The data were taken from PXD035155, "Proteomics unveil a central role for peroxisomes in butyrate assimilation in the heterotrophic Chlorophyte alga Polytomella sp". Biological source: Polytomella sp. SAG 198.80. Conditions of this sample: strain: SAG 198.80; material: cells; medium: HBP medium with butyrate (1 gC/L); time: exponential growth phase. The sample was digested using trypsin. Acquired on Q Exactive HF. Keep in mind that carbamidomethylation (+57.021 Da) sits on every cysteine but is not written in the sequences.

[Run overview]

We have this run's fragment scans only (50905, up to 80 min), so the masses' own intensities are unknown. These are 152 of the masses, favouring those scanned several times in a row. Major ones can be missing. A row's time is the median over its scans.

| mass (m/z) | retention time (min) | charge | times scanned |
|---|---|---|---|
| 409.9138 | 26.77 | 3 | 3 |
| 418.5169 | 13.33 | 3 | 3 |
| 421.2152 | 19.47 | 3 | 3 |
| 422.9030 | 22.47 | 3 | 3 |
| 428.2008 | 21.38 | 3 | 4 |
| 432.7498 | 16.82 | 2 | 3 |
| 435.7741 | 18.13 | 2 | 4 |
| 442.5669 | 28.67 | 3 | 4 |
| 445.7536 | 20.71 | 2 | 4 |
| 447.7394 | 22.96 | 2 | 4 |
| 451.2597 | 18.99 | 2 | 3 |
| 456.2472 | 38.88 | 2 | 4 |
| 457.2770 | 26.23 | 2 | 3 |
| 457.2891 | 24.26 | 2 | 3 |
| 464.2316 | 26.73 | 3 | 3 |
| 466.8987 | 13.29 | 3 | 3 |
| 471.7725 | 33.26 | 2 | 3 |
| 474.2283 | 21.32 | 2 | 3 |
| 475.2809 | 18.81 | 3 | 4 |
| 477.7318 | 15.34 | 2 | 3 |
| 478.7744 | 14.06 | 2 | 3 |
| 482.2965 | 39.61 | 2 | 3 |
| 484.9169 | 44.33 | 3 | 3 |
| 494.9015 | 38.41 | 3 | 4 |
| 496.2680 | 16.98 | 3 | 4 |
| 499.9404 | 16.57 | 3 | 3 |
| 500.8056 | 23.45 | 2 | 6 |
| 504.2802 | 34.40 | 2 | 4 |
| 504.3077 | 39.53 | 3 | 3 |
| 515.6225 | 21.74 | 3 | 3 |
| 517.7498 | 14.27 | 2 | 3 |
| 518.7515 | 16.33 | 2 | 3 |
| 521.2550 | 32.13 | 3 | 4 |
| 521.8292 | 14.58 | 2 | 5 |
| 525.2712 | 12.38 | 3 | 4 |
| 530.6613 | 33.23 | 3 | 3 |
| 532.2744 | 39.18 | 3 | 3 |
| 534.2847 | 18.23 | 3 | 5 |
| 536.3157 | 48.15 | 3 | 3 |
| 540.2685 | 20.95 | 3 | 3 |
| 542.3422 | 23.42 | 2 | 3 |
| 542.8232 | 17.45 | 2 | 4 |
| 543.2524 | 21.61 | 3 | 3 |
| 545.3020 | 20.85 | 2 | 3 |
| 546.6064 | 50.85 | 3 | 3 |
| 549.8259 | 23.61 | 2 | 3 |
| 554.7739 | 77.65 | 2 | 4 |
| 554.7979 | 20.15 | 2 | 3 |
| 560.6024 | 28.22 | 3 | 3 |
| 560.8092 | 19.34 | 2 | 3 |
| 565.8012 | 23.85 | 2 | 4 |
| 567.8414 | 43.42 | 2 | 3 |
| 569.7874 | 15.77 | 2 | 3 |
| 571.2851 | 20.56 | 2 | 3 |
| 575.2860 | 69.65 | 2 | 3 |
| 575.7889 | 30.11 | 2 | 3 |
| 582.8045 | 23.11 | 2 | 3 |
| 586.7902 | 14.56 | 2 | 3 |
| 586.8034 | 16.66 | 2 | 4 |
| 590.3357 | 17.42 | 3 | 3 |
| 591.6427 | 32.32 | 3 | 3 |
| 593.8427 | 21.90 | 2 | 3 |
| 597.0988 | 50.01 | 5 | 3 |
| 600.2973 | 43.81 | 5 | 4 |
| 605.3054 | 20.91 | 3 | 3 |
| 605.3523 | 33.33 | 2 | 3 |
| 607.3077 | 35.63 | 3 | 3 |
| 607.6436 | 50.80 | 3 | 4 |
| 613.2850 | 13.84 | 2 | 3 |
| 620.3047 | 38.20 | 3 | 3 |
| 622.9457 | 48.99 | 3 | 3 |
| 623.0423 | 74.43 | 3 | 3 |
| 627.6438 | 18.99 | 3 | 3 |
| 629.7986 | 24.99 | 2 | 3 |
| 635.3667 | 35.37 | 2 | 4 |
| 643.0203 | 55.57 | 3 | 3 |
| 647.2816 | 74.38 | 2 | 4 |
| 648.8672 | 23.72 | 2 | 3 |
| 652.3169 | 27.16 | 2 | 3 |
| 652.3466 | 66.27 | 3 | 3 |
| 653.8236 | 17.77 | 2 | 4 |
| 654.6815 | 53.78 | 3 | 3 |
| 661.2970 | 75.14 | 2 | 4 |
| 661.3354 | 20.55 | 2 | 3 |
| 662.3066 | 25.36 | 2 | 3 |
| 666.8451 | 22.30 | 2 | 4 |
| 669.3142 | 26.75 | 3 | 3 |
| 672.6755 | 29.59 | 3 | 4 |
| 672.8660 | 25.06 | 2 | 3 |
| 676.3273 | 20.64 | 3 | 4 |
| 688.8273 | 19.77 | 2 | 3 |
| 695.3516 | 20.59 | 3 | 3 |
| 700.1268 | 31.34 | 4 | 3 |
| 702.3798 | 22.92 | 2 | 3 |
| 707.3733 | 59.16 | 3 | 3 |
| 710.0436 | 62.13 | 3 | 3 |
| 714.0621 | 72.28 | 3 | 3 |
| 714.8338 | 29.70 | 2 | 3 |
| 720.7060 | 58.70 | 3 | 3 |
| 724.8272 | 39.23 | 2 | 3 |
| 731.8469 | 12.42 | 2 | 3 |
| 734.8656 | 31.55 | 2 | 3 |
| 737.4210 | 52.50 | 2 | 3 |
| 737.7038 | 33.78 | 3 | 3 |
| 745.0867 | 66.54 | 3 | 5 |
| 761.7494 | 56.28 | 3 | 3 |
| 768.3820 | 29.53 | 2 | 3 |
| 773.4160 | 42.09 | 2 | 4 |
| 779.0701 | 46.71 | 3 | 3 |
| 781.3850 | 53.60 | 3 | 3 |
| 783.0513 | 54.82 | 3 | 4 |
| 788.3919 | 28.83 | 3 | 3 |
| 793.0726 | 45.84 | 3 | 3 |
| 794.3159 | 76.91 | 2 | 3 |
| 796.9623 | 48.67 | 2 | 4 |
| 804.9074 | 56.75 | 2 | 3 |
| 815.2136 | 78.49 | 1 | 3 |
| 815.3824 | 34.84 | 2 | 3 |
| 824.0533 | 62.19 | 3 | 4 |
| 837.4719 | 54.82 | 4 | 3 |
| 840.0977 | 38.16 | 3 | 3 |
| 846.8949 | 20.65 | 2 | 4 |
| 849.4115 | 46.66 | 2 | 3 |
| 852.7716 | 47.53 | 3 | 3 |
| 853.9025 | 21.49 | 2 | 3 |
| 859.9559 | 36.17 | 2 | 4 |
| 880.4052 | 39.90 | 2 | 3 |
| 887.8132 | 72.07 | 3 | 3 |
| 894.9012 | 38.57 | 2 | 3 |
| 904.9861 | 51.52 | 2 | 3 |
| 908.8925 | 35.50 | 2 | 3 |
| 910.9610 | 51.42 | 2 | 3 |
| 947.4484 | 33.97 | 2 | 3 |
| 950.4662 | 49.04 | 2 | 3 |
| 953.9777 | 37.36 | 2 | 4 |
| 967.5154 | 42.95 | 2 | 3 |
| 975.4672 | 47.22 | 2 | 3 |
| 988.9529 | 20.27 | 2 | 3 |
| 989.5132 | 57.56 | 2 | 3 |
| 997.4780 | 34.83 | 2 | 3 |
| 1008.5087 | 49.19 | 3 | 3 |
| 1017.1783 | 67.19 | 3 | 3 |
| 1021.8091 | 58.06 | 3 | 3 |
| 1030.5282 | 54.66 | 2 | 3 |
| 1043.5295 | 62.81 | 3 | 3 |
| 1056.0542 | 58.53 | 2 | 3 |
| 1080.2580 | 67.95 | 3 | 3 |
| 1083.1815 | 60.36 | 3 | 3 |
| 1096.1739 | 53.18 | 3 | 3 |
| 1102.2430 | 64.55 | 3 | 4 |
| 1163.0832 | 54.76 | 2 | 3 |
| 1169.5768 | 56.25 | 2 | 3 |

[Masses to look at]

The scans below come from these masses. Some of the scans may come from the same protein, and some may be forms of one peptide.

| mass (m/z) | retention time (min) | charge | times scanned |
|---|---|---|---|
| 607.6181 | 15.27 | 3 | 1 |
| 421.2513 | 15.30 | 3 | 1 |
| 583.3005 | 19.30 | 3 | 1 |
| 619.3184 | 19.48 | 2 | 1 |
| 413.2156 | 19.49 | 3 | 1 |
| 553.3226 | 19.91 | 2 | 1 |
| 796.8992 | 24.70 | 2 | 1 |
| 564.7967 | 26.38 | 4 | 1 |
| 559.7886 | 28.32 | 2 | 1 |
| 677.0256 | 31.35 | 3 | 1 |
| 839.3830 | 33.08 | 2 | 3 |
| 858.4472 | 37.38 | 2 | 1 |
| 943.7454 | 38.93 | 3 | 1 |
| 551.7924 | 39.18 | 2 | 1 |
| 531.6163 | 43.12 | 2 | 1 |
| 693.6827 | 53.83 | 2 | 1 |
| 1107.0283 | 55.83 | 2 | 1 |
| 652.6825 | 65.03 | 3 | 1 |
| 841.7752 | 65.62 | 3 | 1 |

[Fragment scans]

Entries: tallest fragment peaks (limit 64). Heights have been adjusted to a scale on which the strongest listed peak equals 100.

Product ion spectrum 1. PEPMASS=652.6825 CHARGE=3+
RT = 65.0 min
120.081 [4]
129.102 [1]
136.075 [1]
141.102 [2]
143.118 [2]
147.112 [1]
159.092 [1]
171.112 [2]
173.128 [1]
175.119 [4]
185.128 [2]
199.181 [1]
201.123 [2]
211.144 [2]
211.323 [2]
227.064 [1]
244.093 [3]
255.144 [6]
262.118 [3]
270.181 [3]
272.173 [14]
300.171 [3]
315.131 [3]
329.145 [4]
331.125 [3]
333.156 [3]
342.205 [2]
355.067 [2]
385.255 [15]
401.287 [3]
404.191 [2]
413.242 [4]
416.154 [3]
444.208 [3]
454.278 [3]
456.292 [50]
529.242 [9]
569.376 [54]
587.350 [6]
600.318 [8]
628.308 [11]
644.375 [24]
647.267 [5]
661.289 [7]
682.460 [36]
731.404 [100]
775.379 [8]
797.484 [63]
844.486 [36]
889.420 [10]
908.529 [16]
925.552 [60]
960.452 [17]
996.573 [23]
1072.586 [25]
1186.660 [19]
Assignments:
175.119,y1 +R
272.173,y2 +P
385.255,y3 +L
456.292,y4 +A
569.376,y5 +L
682.460,y6 +L
797.484,y7 +D
925.552,y8 +Q
996.573,y9 +A
300.171,b2 +LW
529.242,b4 +ND
628.308,b5 +V
775.379,b6 +F
889.420,b7 +N
960.452,b8 +A
255.144,y2-NH3
908.529,y8-NH3
185.128,internal LA
211.144,internal LP
244.093,internal QD
262.118,internal FN
315.131,internal AQD
329.145,internal NDV
333.156,internal FNA
404.191,internal FNAA
413.242,internal DLLA
416.154,internal WND
120.081,immonium F
159.092,immonium W
Match: LWNDVFNAAQDLLALPR
Match confidence: 0.99
Also possible: n/a
Protein: malate synthase (PPAR00522_LOCUS13351, A0A7S0V1W2, Polytomella parva)

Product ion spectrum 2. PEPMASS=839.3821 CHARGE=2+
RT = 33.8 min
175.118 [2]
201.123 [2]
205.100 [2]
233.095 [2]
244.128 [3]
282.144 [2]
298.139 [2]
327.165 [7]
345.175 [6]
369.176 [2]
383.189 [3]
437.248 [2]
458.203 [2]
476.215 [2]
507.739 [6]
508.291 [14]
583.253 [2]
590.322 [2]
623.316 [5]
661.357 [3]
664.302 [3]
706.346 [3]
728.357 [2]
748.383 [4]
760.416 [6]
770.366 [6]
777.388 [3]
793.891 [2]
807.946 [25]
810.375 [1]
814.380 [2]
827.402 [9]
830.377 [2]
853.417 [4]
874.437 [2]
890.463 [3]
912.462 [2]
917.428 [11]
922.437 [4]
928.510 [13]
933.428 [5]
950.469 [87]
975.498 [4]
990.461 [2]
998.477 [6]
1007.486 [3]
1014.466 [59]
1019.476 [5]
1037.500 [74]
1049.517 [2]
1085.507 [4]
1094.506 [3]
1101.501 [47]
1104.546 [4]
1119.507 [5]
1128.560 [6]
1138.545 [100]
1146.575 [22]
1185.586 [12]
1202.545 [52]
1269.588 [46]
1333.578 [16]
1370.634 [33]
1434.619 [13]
Assignments:
175.118,y1 +R
437.248,y3 +YV
508.291,y4 +A
623.316,y5 +D
917.428,y7 +FM[Oxidation]
1014.466,y8 +P
507.739,y8++
1101.501,y9 +S
1202.545,y10 +T
476.215,b5
664.302,b7 +TS
706.346,y6-CH4SO
853.417,y7-CH4SO
950.469,y8-CH4SO
1037.500,y9-CH4SO
1138.545,y10-CH4SO
458.203,b5-H2O
830.377,precursor-H2O++
Match: AAVSM[Oxidation]TSPFM[Oxidation]DAYVR
Match confidence: 0.99
Also possible: n/a
Protein: malate synthase (PPAR00522_LOCUS13351, A0A7S0V1W2, Polytomella parva)

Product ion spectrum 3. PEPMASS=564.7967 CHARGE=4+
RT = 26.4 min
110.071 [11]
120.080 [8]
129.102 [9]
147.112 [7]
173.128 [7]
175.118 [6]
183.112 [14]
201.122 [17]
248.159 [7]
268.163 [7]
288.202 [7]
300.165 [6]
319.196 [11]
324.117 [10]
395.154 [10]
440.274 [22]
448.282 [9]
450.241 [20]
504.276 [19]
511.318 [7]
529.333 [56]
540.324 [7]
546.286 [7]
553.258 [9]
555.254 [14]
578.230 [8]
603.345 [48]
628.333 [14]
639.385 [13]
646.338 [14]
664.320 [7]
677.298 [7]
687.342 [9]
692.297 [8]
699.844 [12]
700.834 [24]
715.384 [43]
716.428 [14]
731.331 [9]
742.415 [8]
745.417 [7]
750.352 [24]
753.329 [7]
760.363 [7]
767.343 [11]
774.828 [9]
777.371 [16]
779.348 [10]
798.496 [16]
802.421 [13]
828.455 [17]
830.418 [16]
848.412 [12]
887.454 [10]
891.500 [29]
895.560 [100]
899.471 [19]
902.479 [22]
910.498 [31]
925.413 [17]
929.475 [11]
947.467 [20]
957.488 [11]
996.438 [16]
Assignments:
147.112,y1 +K
248.159,y2 +T
319.196,y3 +A
529.333,y5 +PI
895.560,y9
448.282,y9++
129.102,y1-H2O
511.318,y5-H2O
692.297,b7-H2O
201.122,a2
268.163,internal PGL
110.071,immonium H
Match: EVTAGHDGTWVAHPGLVPIATK
Match confidence: 0.90
Also possible: n/a
Protein: malate synthase (PPAR00522_LOCUS13351, A0A7S0V1W2, Polytomella parva)

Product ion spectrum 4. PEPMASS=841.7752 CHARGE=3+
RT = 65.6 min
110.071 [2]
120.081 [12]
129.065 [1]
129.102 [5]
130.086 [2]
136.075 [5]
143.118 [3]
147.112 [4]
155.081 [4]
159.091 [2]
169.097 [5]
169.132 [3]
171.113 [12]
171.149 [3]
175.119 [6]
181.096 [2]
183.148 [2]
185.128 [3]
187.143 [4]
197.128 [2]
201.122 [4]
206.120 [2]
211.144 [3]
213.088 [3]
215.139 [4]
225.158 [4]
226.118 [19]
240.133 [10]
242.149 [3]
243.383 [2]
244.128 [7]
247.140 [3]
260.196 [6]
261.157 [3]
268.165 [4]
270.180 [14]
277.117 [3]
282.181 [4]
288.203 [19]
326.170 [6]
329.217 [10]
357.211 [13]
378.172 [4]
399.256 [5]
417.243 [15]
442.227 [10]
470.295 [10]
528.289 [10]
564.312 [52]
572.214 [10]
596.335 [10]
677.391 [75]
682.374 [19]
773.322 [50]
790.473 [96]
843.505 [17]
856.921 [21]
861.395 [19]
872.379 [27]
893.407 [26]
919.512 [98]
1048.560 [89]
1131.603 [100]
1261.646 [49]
Assignments:
175.119,y1 +R
288.203,y2 +L
417.243,y3 +E
564.312,y4 +F
677.391,y5 +L
790.473,y6 +I
919.512,y7 +E
1048.560,y8 +E
244.128,b3 +ATA
357.211,b4 +L
470.295,b5 +I
1131.603,y19-H2O++
155.081,b2-H2O
226.118,b3-H2O
682.374,b7-H2O
329.217,a4
169.097,internal PA
183.148,internal LP-CO
185.128,internal AL
187.143,internal TL-CO
197.128,internal TL-H2O
211.144,internal LP
215.139,internal TL
240.133,internal PAA
261.157,internal LF
277.117,internal FE
282.181,internal LPA
399.256,internal TALI
120.081,immonium F
Match: ATALIETLPAAFEM[Oxidation]EEILFELR
Match confidence: 0.99
Also possible: n/a
Protein: malate synthase (PPAR00522_LOCUS13351, A0A7S0V1W2, Polytomella parva)

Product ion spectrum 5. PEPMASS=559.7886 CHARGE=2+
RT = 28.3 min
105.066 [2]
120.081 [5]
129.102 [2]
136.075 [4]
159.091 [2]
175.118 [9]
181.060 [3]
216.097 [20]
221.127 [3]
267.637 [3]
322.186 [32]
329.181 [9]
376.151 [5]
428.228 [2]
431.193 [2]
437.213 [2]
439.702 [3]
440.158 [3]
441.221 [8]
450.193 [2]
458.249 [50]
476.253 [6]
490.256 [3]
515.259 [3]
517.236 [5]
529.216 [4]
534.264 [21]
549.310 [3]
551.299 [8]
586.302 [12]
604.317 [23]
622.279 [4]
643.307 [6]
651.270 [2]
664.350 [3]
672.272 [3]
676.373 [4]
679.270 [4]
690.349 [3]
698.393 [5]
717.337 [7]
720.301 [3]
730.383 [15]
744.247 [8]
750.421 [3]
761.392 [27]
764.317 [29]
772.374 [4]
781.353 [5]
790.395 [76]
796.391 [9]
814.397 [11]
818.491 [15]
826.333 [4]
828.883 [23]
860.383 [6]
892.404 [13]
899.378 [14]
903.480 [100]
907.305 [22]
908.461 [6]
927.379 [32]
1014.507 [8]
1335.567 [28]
Assignments:
175.118,y1 +R
604.317,y4 +QW[Oxidation]V
790.395,y5 +W
903.480,y6 +L
216.097,b2 +SQ
329.181,b3 +L
515.259,b4 +W
458.249,y3-H2O
1014.507,y7-NH3
428.228,internal QLW
159.091,immonium W
Match: SQLWQW[Oxidation]VR
Match confidence: 0.75
Also possible: n/a
Protein: malate synthase (PPAR00522_LOCUS13351, A0A7S0V1W2, Polytomella parva), if the peptide is right

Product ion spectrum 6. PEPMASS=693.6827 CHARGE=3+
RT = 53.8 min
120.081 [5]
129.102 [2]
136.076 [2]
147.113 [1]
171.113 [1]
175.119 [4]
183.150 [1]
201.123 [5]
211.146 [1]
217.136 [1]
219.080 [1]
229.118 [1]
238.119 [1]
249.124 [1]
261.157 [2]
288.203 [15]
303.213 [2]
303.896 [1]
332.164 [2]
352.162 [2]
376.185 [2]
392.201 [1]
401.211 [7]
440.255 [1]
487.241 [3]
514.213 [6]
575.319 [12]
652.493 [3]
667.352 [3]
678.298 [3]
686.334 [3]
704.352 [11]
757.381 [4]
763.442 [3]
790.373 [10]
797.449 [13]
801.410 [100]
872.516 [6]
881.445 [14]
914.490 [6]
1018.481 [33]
Assignments:
175.119,y1 +R
288.203,y2 +I
575.319,y5 +TAD
704.352,y6 +E
801.410,y7 +P
401.211,y7++
914.490,y8 +L
229.118,b2 +DL
1018.481,b9
392.201,y7-H2O++
201.123,a2
183.150,internal LP-CO
211.146,internal LP
376.185,internal LFD
514.213,internal PETAD
120.081,immonium F
Match: DLDNGKLFDFLPETADIR
Match confidence: 0.90
Also possible: n/a
Protein: malate synthase (PPAR00522_LOCUS13351, A0A7S0V1W2, Polytomella parva)

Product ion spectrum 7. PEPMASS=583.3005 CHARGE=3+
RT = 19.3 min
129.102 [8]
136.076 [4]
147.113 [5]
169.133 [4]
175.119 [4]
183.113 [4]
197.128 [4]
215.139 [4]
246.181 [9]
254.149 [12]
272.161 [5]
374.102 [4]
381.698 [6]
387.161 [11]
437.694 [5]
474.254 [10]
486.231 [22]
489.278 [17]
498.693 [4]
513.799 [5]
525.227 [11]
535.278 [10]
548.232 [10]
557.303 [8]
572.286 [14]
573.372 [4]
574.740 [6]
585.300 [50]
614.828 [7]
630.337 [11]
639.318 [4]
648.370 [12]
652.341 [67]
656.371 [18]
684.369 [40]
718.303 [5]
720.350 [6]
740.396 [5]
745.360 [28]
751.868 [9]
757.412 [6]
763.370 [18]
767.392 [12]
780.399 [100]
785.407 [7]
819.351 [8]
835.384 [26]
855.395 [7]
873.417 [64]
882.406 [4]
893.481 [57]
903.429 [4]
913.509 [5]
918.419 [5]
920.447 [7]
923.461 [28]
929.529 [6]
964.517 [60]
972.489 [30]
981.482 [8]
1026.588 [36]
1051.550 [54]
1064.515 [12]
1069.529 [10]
Assignments:
147.113,y1 +K
246.181,y2 +V
720.350,y6
835.384,y7 +D
1064.515,y9 +TK
387.161,b3 +RDD
486.231,b4 +V
585.300,b5 +V
684.369,b6 +V
785.407,b7 +T
913.509,b8 +K
572.286,b10++ +DD
751.868,b13++ +LMD
129.102,y1-H2O
557.303,a5
656.371,a6
Match: RDDVVVTKDDLMDVK
Match confidence: 0.99
Also possible: n/a
Protein: malate synthase (PPAR00522_LOCUS13351, A0A7S0V1W2, Polytomella parva)
Apparently also in the isolation window: LSALQYSVQR, charge 2, m/z 582.82; its peaks: y1 175.119, b3 272.161, y4 489.278, y5 652.341, y6 780.399, y7 893.481, y8 964.517, y9 1051.550

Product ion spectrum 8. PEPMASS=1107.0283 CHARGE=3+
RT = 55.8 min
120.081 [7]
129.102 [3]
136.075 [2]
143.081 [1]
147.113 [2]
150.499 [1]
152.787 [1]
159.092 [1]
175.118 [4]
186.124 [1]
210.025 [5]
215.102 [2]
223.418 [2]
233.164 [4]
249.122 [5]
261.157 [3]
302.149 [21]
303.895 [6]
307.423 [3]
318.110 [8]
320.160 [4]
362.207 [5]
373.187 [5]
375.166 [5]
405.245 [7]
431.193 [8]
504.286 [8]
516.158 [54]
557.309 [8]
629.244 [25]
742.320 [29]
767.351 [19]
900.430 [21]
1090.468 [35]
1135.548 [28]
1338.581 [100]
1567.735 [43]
Assignments: no ion series assigned
Match: no reliable match

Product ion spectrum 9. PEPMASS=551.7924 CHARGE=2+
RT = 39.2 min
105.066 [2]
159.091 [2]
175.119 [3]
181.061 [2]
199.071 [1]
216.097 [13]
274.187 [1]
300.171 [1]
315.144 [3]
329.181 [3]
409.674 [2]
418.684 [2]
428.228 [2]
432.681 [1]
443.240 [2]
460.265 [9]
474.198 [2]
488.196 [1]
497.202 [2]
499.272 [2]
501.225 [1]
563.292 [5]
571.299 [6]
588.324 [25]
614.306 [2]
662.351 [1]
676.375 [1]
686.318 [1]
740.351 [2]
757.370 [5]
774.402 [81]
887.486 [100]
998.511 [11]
Assignments:
175.119,y1 +R
274.187,y2 +V
460.265,y3 +W
588.324,y4 +Q
774.402,y5 +W
887.486,y6 +L
216.097,b2 +SQ
329.181,b3 +L
443.240,y3-NH3
571.299,y4-NH3
757.370,y5-NH3
998.511,y7-NH3
199.071,b2-NH3
300.171,internal LW
315.144,internal WQ
428.228,internal QLW
501.225,internal WQW
614.306,internal LWQW
159.091,immonium W
Match: SQLWQWVR
Match confidence: 0.99
Also possible: n/a
Protein: malate synthase (PPAR00522_LOCUS13351, A0A7S0V1W2, Polytomella parva)

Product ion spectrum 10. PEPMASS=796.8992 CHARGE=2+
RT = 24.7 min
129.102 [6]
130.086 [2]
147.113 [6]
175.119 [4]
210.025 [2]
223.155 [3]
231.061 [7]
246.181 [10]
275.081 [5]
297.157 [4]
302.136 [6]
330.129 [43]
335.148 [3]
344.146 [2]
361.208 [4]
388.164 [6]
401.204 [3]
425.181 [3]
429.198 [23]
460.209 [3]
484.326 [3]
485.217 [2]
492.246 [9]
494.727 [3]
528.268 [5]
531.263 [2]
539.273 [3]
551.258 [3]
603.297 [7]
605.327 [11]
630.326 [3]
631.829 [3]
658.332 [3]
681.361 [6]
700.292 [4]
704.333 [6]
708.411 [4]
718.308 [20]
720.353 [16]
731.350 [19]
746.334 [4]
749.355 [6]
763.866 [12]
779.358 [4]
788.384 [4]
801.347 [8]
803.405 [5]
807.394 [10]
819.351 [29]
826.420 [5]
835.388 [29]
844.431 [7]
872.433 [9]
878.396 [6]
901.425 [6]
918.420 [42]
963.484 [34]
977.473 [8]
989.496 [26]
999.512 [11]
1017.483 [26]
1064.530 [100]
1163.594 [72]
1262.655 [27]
Assignments:
147.113,y1 +K
246.181,y2 +V
361.208,y3 +D
492.246,y4 +M
605.327,y5 +L
720.353,y6 +D
835.388,y7 +D
963.484,y8 +K
1064.530,y9 +T
1163.594,y10 +V
1262.655,y11 +V
631.829,y11++
681.361,y12++ +V
231.061,b2 +DD
330.129,b3 +V
429.198,b4 +V
528.268,b5 +V
872.433,b8 +TKD
129.102,y1-H2O
130.086,y1-NH3
302.136,a3
401.204,a4
344.146,internal DDL
Match: DDVVVTKDDLMDVK via the M+1 peak
Match confidence: 0.99
Also possible: n/a
Protein: malate synthase (PPAR00522_LOCUS13351, A0A7S0V1W2, Polytomella parva)

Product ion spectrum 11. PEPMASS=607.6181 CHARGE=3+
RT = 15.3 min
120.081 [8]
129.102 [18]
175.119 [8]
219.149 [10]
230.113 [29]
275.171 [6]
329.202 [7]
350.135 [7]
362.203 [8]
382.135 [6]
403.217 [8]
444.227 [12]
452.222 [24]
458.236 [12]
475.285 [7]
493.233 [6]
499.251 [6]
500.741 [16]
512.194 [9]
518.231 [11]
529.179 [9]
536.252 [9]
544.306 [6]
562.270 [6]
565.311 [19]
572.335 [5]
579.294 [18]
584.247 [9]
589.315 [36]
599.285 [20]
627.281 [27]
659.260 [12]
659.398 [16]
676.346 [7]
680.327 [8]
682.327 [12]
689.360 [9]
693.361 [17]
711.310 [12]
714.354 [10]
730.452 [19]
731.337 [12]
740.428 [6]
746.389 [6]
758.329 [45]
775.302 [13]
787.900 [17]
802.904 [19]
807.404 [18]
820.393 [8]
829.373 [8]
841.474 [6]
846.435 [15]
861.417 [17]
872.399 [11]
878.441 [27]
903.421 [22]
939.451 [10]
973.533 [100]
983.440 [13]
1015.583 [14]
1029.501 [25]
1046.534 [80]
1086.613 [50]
Assignments:
175.119,y1 +R
452.222,y3 +YN
565.311,y4 +L
693.361,y5 +Q
807.404,y6 +N
878.441,y7 +A
1046.534,y9 +PA
775.302,b6
676.346,y5-NH3
861.417,y7-NH3
1029.501,y9-NH3
711.310,b6-CH4SO
758.329,b13-NH3++
219.149,a2
382.135,internal DEH
120.081,immonium F
Match: VFDEHM[Oxidation]PAANQLYNR
Match confidence: 0.99
Also possible: n/a
Protein: malate synthase (PPAR00522_LOCUS13351, A0A7S0V1W2, Polytomella parva)
Apparently also in the isolation window: KIDQAALLSGAK, charge 2, m/z 607.86; its peaks: y3 275.171, y4 362.203, y5 475.285, b7 740.428, y11 1086.613

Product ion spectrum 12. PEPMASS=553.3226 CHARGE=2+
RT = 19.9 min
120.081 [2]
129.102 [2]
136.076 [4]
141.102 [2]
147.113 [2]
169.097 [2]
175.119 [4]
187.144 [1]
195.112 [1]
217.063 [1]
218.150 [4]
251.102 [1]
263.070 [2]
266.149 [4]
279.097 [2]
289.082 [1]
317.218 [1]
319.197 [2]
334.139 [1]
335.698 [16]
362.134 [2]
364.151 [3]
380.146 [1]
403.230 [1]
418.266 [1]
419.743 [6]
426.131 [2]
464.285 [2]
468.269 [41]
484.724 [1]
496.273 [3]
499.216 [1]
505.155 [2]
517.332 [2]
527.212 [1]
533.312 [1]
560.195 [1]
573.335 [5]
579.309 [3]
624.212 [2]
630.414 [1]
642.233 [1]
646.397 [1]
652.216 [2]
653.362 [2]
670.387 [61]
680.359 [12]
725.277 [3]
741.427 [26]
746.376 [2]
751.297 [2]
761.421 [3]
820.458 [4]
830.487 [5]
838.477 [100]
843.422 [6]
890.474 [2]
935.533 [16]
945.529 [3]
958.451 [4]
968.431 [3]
Assignments:
175.119,y1 +R
403.230,y3 +ID
573.335,y5 +GL
670.387,y6 +P
335.698,y6++
741.427,y7 +A
838.477,y8 +P
419.743,y8++
935.533,y9 +P
468.269,y9++
533.312,b6
653.362,y6-NH3
141.102,internal AP-CO
169.097,internal AP
195.112,internal PP
266.149,internal APP
496.273,internal PGLID
Match: VAPPAPGLIDR
Match confidence: 0.99
Also possible: n/a
Protein: malate synthase (PPAR00522_LOCUS13351, A0A7S0V1W2, Polytomella parva)

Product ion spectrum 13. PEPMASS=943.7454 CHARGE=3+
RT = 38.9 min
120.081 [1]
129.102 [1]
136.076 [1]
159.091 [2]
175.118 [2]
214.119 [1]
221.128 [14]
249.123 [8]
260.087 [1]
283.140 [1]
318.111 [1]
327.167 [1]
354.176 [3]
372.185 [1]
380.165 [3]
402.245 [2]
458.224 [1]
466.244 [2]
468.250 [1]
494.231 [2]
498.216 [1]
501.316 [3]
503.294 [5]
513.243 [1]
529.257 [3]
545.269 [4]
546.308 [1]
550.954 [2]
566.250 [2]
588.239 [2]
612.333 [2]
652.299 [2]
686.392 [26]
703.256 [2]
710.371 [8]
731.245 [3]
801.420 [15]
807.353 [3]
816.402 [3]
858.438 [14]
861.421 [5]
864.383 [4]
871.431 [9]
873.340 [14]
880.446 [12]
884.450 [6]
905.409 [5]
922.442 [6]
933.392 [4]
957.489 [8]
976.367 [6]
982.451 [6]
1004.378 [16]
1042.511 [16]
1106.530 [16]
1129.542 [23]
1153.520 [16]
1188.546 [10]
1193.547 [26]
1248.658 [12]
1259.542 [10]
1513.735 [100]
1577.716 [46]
Assignments:
175.118,y1 +R
402.245,y3 +NL
501.316,y4 +V
686.392,y6 +GQ
801.420,y7 +D
1106.530,y10 +GTM[Oxidation]
1193.547,y11 +S
1577.716,y14 +PTW
249.123,b2 +TF
380.165,b3 +M
1513.735,y14-CH4SO
221.128,a2
318.111,internal MAD
120.081,immonium F
159.091,immonium W
Match: TFMADFEDSHAPTWSGTM[Oxidation]DGQVNLR
Match confidence: 0.90
Also possible: n/a
Protein: malate synthase (PPAR00522_LOCUS13351, A0A7S0V1W2, Polytomella parva)

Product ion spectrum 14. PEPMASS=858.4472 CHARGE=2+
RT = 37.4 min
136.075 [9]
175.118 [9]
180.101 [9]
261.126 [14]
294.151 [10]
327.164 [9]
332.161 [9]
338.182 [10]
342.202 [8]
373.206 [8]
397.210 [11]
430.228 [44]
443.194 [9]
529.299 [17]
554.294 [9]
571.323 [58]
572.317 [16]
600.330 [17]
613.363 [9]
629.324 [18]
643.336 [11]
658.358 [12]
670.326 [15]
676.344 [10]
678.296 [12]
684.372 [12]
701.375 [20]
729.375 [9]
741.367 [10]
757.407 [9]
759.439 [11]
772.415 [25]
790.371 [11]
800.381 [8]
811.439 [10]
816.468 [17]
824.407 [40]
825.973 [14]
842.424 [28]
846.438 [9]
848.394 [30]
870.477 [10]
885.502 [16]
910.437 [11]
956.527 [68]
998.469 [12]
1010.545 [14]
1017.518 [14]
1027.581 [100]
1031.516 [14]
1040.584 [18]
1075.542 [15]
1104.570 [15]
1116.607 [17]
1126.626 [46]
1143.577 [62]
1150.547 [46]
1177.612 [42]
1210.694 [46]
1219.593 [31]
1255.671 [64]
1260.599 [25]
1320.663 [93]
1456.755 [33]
Assignments:
373.206,y3 +PEK
430.228,y4 +G
529.299,y5 +V
600.330,y6 +A
701.375,y7 +T
772.415,y8 +A
885.502,y9 +L
956.527,y10 +A
1027.581,y11 +A
1126.626,y12 +V
1255.671,y13 +E
261.126,b2 +LM[Oxidation]
332.161,b3 +A
1010.545,y11-NH3
443.194,b4-H2O
Match: LM[Oxidation]AEEVAALATAVGPEK
Match confidence: 0.99
Also possible: n/a
Protein: malate synthase (PPAR00522_LOCUS13351, A0A7S0V1W2, Polytomella parva)

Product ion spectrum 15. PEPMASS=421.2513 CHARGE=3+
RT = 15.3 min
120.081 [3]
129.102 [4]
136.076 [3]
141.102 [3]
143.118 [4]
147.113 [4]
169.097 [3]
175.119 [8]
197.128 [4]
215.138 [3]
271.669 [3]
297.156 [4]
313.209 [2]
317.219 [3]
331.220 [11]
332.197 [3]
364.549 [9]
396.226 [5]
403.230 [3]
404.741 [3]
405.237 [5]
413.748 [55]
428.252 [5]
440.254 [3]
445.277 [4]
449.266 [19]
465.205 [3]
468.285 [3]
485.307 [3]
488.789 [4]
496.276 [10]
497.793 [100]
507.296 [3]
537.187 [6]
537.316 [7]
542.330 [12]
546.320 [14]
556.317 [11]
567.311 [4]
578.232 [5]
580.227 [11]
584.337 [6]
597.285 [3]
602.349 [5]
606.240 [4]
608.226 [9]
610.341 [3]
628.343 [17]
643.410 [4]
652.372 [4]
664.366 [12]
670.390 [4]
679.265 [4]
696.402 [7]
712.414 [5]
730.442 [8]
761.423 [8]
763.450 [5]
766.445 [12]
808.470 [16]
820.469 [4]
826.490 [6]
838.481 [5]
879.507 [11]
Relative to scan 12, this peptide measures about 156.10 Da heavier. The peaks in common include scan 12's y1. Moved by the same mass, divided by the ion's charge: that scan's y6 to 826.490 (y7 here), y6++ to 413.748 (y7++ here), y8++ to 497.793 (y9++ here), y9++ to 546.320 (y10++ here).
Assignments:
175.119,y1 +R
331.220,y2 +R
826.490,y7
413.748,y7++
449.266,y8++ +A
497.793,y9++ +P
332.197,y9+++
546.320,y10++ +P
364.549,y10+++
313.209,y2-H2O
712.414,y6-NH3
404.741,y7-H2O++
405.237,y7-NH3++
879.507,y8-H2O
488.789,y9-H2O++
537.316,y10-H2O++
143.118,a2
141.102,internal AP-CO
169.097,internal AP
496.276,internal PGLID
Match: VAPPAPGLIDRR
Match confidence: 0.99
Also possible: n/a
Protein: malate synthase (PPAR00522_LOCUS13351, A0A7S0V1W2, Polytomella parva)

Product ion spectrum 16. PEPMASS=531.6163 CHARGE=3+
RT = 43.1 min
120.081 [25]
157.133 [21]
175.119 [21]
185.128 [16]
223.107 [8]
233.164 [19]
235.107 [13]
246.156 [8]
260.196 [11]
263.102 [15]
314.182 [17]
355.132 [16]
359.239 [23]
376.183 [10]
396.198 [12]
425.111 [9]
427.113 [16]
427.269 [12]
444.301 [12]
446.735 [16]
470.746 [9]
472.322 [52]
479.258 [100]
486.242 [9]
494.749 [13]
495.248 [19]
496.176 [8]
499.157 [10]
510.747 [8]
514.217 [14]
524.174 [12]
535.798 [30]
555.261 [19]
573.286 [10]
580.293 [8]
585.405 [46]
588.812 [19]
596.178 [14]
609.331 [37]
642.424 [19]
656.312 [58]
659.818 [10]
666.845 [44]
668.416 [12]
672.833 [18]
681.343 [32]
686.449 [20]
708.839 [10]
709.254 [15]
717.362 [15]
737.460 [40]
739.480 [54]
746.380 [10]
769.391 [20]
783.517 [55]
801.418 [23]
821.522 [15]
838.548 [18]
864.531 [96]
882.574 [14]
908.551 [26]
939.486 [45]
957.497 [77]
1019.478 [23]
Assignments:
175.119,y1 +R
444.301,y3 +IR
957.497,y8
479.258,y8++
535.798,y9++ +L
609.331,y10++ +F
666.845,y11++ +D
376.183,b3 +LFD
427.269,y3-NH3
939.486,y8-H2O
470.746,y8-NH3++
233.164,a2
120.081,immonium F
Match: LFDFLPETADIRR
Match confidence: 0.99
Also possible: n/a
Protein: malate synthase (PPAR00522_LOCUS13351, A0A7S0V1W2, Polytomella parva)

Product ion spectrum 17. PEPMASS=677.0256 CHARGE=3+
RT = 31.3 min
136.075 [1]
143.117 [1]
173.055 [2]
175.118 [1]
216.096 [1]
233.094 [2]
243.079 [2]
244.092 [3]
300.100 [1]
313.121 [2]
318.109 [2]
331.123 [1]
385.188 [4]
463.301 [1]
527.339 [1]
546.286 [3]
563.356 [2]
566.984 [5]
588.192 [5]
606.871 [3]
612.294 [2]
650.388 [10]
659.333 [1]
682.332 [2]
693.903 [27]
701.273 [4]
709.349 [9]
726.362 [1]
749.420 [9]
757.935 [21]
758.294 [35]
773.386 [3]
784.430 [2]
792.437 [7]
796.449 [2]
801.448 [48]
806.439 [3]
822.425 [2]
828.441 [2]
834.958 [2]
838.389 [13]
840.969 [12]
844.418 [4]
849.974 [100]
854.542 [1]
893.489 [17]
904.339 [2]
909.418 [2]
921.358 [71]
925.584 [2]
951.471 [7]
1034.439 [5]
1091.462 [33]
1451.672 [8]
Assignments:
175.118,y1 +R
527.339,y4 +VRP
925.584,y8
463.301,y8++
563.356,y10++ +SL
606.871,y11++ +S
650.388,y12++ +S
693.903,y13++ +S
757.935,y14++ +Q
801.448,y15++ +S
849.974,y16++ +P
893.489,y17++ +S
173.055,b2 +DG
244.092,b3 +A
331.123,b4 +S
749.420,y14-NH3++
792.437,y15-H2O++
840.969,y16-H2O++
216.096,a3
Match: DGASPSQSSSSLATLIVRPR
Match confidence: 0.99
Also possible: n/a
Protein: malate synthase (PPAR00522_LOCUS13351, A0A7S0V1W2, Polytomella parva)

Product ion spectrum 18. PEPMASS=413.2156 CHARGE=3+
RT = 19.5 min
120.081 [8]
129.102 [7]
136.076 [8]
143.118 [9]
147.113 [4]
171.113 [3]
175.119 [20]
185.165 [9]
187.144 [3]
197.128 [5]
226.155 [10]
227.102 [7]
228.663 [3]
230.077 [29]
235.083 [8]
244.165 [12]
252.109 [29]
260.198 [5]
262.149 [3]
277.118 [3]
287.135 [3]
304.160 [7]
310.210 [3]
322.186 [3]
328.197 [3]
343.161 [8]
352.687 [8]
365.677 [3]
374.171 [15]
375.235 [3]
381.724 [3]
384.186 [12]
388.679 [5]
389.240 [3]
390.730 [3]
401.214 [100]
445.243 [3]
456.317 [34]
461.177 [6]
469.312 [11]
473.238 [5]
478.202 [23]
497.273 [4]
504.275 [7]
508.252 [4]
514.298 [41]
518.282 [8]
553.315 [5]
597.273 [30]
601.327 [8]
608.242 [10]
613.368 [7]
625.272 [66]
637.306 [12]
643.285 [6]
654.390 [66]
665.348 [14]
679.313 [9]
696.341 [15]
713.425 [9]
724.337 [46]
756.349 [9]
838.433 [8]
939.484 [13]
Assignments:
175.119,y1 +R
304.160,y2 +E
401.214,y3 +P
514.298,y4 +L
613.368,y5 +V
445.243,y7++ +EF
252.109,b2 +NH
478.202,b4 +PE
625.272,b5 +F
724.337,b6 +V
287.135,y2-NH3
384.186,y3-NH3
497.273,y4-NH3
235.083,b2-NH3
461.177,b4-NH3
608.242,b5-NH3
597.273,a5
696.341,a6
227.102,internal PE
277.118,internal EF
310.210,internal VLP
374.171,internal PEF
473.238,internal PEFV
120.081,immonium F
Match: NHPEFVLPER
Match confidence: 0.99
Also possible: n/a
Protein: malate synthase (PPAR00522_LOCUS13351, A0A7S0V1W2, Polytomella parva)

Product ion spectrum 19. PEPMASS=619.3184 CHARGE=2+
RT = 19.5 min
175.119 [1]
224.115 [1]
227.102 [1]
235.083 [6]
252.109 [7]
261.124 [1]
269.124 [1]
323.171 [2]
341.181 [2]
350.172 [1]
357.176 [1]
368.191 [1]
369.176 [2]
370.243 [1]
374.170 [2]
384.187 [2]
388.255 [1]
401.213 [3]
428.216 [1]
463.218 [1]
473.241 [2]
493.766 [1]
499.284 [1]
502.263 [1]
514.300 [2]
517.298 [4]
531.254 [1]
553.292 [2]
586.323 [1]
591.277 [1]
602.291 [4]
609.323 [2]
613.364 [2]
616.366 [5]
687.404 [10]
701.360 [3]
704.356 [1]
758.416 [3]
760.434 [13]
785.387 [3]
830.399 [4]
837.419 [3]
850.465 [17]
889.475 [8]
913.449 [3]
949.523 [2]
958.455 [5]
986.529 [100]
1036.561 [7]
The same neutral mass as scan 18, in a different charge state and at about the same time. Shared peaks include that scan's b2, y1, y3, y4 and y5.
Assignments:
175.119,y1 +R
401.213,y3 +PE
514.300,y4 +L
613.364,y5 +V
760.434,y6 +F
889.475,y7 +E
986.529,y8 +P
493.766,y8++
252.109,b2 +NH
837.419,b7
384.187,y3-NH3
553.292,y9-H2O++
235.083,b2-NH3
224.115,a2
227.102,internal PE
374.170,internal PEF
473.241,internal PEFV
586.323,internal PEFVL
Match: NHPEFVLPER
Match confidence: 0.99
Also possible: n/a
Protein: malate synthase (PPAR00522_LOCUS13351, A0A7S0V1W2, Polytomella parva)
Apparently also in the isolation window: QASVYAVEQIK, charge 2, m/z 618.34; its peaks: y3 388.255, y4 517.298, y5 616.366, y6 687.404, y7 850.465, y9 1036.561

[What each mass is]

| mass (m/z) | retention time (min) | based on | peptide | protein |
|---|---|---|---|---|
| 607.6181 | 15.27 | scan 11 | VFDEHM[Oxidation]PAANQLYNR | malate synthase (A0A7S0V1W2) |
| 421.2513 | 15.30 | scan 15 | VAPPAPGLIDRR | malate synthase (A0A7S0V1W2) |
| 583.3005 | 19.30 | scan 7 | RDDVVVTKDDLMDVK | malate synthase (A0A7S0V1W2) |
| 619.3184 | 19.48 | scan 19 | NHPEFVLPER | malate synthase (A0A7S0V1W2) |
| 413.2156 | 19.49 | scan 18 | NHPEFVLPER | malate synthase (A0A7S0V1W2) |
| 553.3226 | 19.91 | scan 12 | VAPPAPGLIDR | malate synthase (A0A7S0V1W2) |
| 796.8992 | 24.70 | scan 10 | DDVVVTKDDLMDVK via the M+1 peak | malate synthase (A0A7S0V1W2) |
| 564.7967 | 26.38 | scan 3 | EVTAGHDGTWVAHPGLVPIATK | malate synthase (A0A7S0V1W2) |
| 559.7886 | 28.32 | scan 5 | SQLWQW[Oxidation]VR (uncertain) | malate synthase (A0A7S0V1W2), if the peptide is right |
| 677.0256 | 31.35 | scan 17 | DGASPSQSSSSLATLIVRPR | malate synthase (A0A7S0V1W2) |
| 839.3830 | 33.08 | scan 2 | AAVSM[Oxidation]TSPFM[Oxidation]DAYVR | malate synthase (A0A7S0V1W2) |
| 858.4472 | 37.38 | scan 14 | LM[Oxidation]AEEVAALATAVGPEK | malate synthase (A0A7S0V1W2) |
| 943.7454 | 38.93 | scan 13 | TFMADFEDSHAPTWSGTM[Oxidation]DGQVNLR | malate synthase (A0A7S0V1W2) |
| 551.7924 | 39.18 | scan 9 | SQLWQWVR | malate synthase (A0A7S0V1W2) |
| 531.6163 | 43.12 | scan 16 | LFDFLPETADIRR | malate synthase (A0A7S0V1W2) |
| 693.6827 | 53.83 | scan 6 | DLDNGKLFDFLPETADIR | malate synthase (A0A7S0V1W2) |
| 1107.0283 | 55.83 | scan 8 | unknown | - |
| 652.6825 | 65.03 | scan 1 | LWNDVFNAAQDLLALPR | malate synthase (A0A7S0V1W2) |
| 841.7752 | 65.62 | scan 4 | ATALIETLPAAFEM[Oxidation]EEILFELR | malate synthase (A0A7S0V1W2) |

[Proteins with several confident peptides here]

- Scans 1, 2, 3, 4, 6, 7, 9, 10, 11, 12, 13, 14, 15, 16, 17, 18 and 19: 16 peptides of malate synthase (PPAR00522_LOCUS13351, A0A7S0V1W2, Polytomella parva). These scans cover residues 52-70, 76-87, 109-133, 169-188, 244-260, 265-286, 309-333, 377-428, 482-489 and 508-524 of its 562 residues. Scan 5 may belong here too.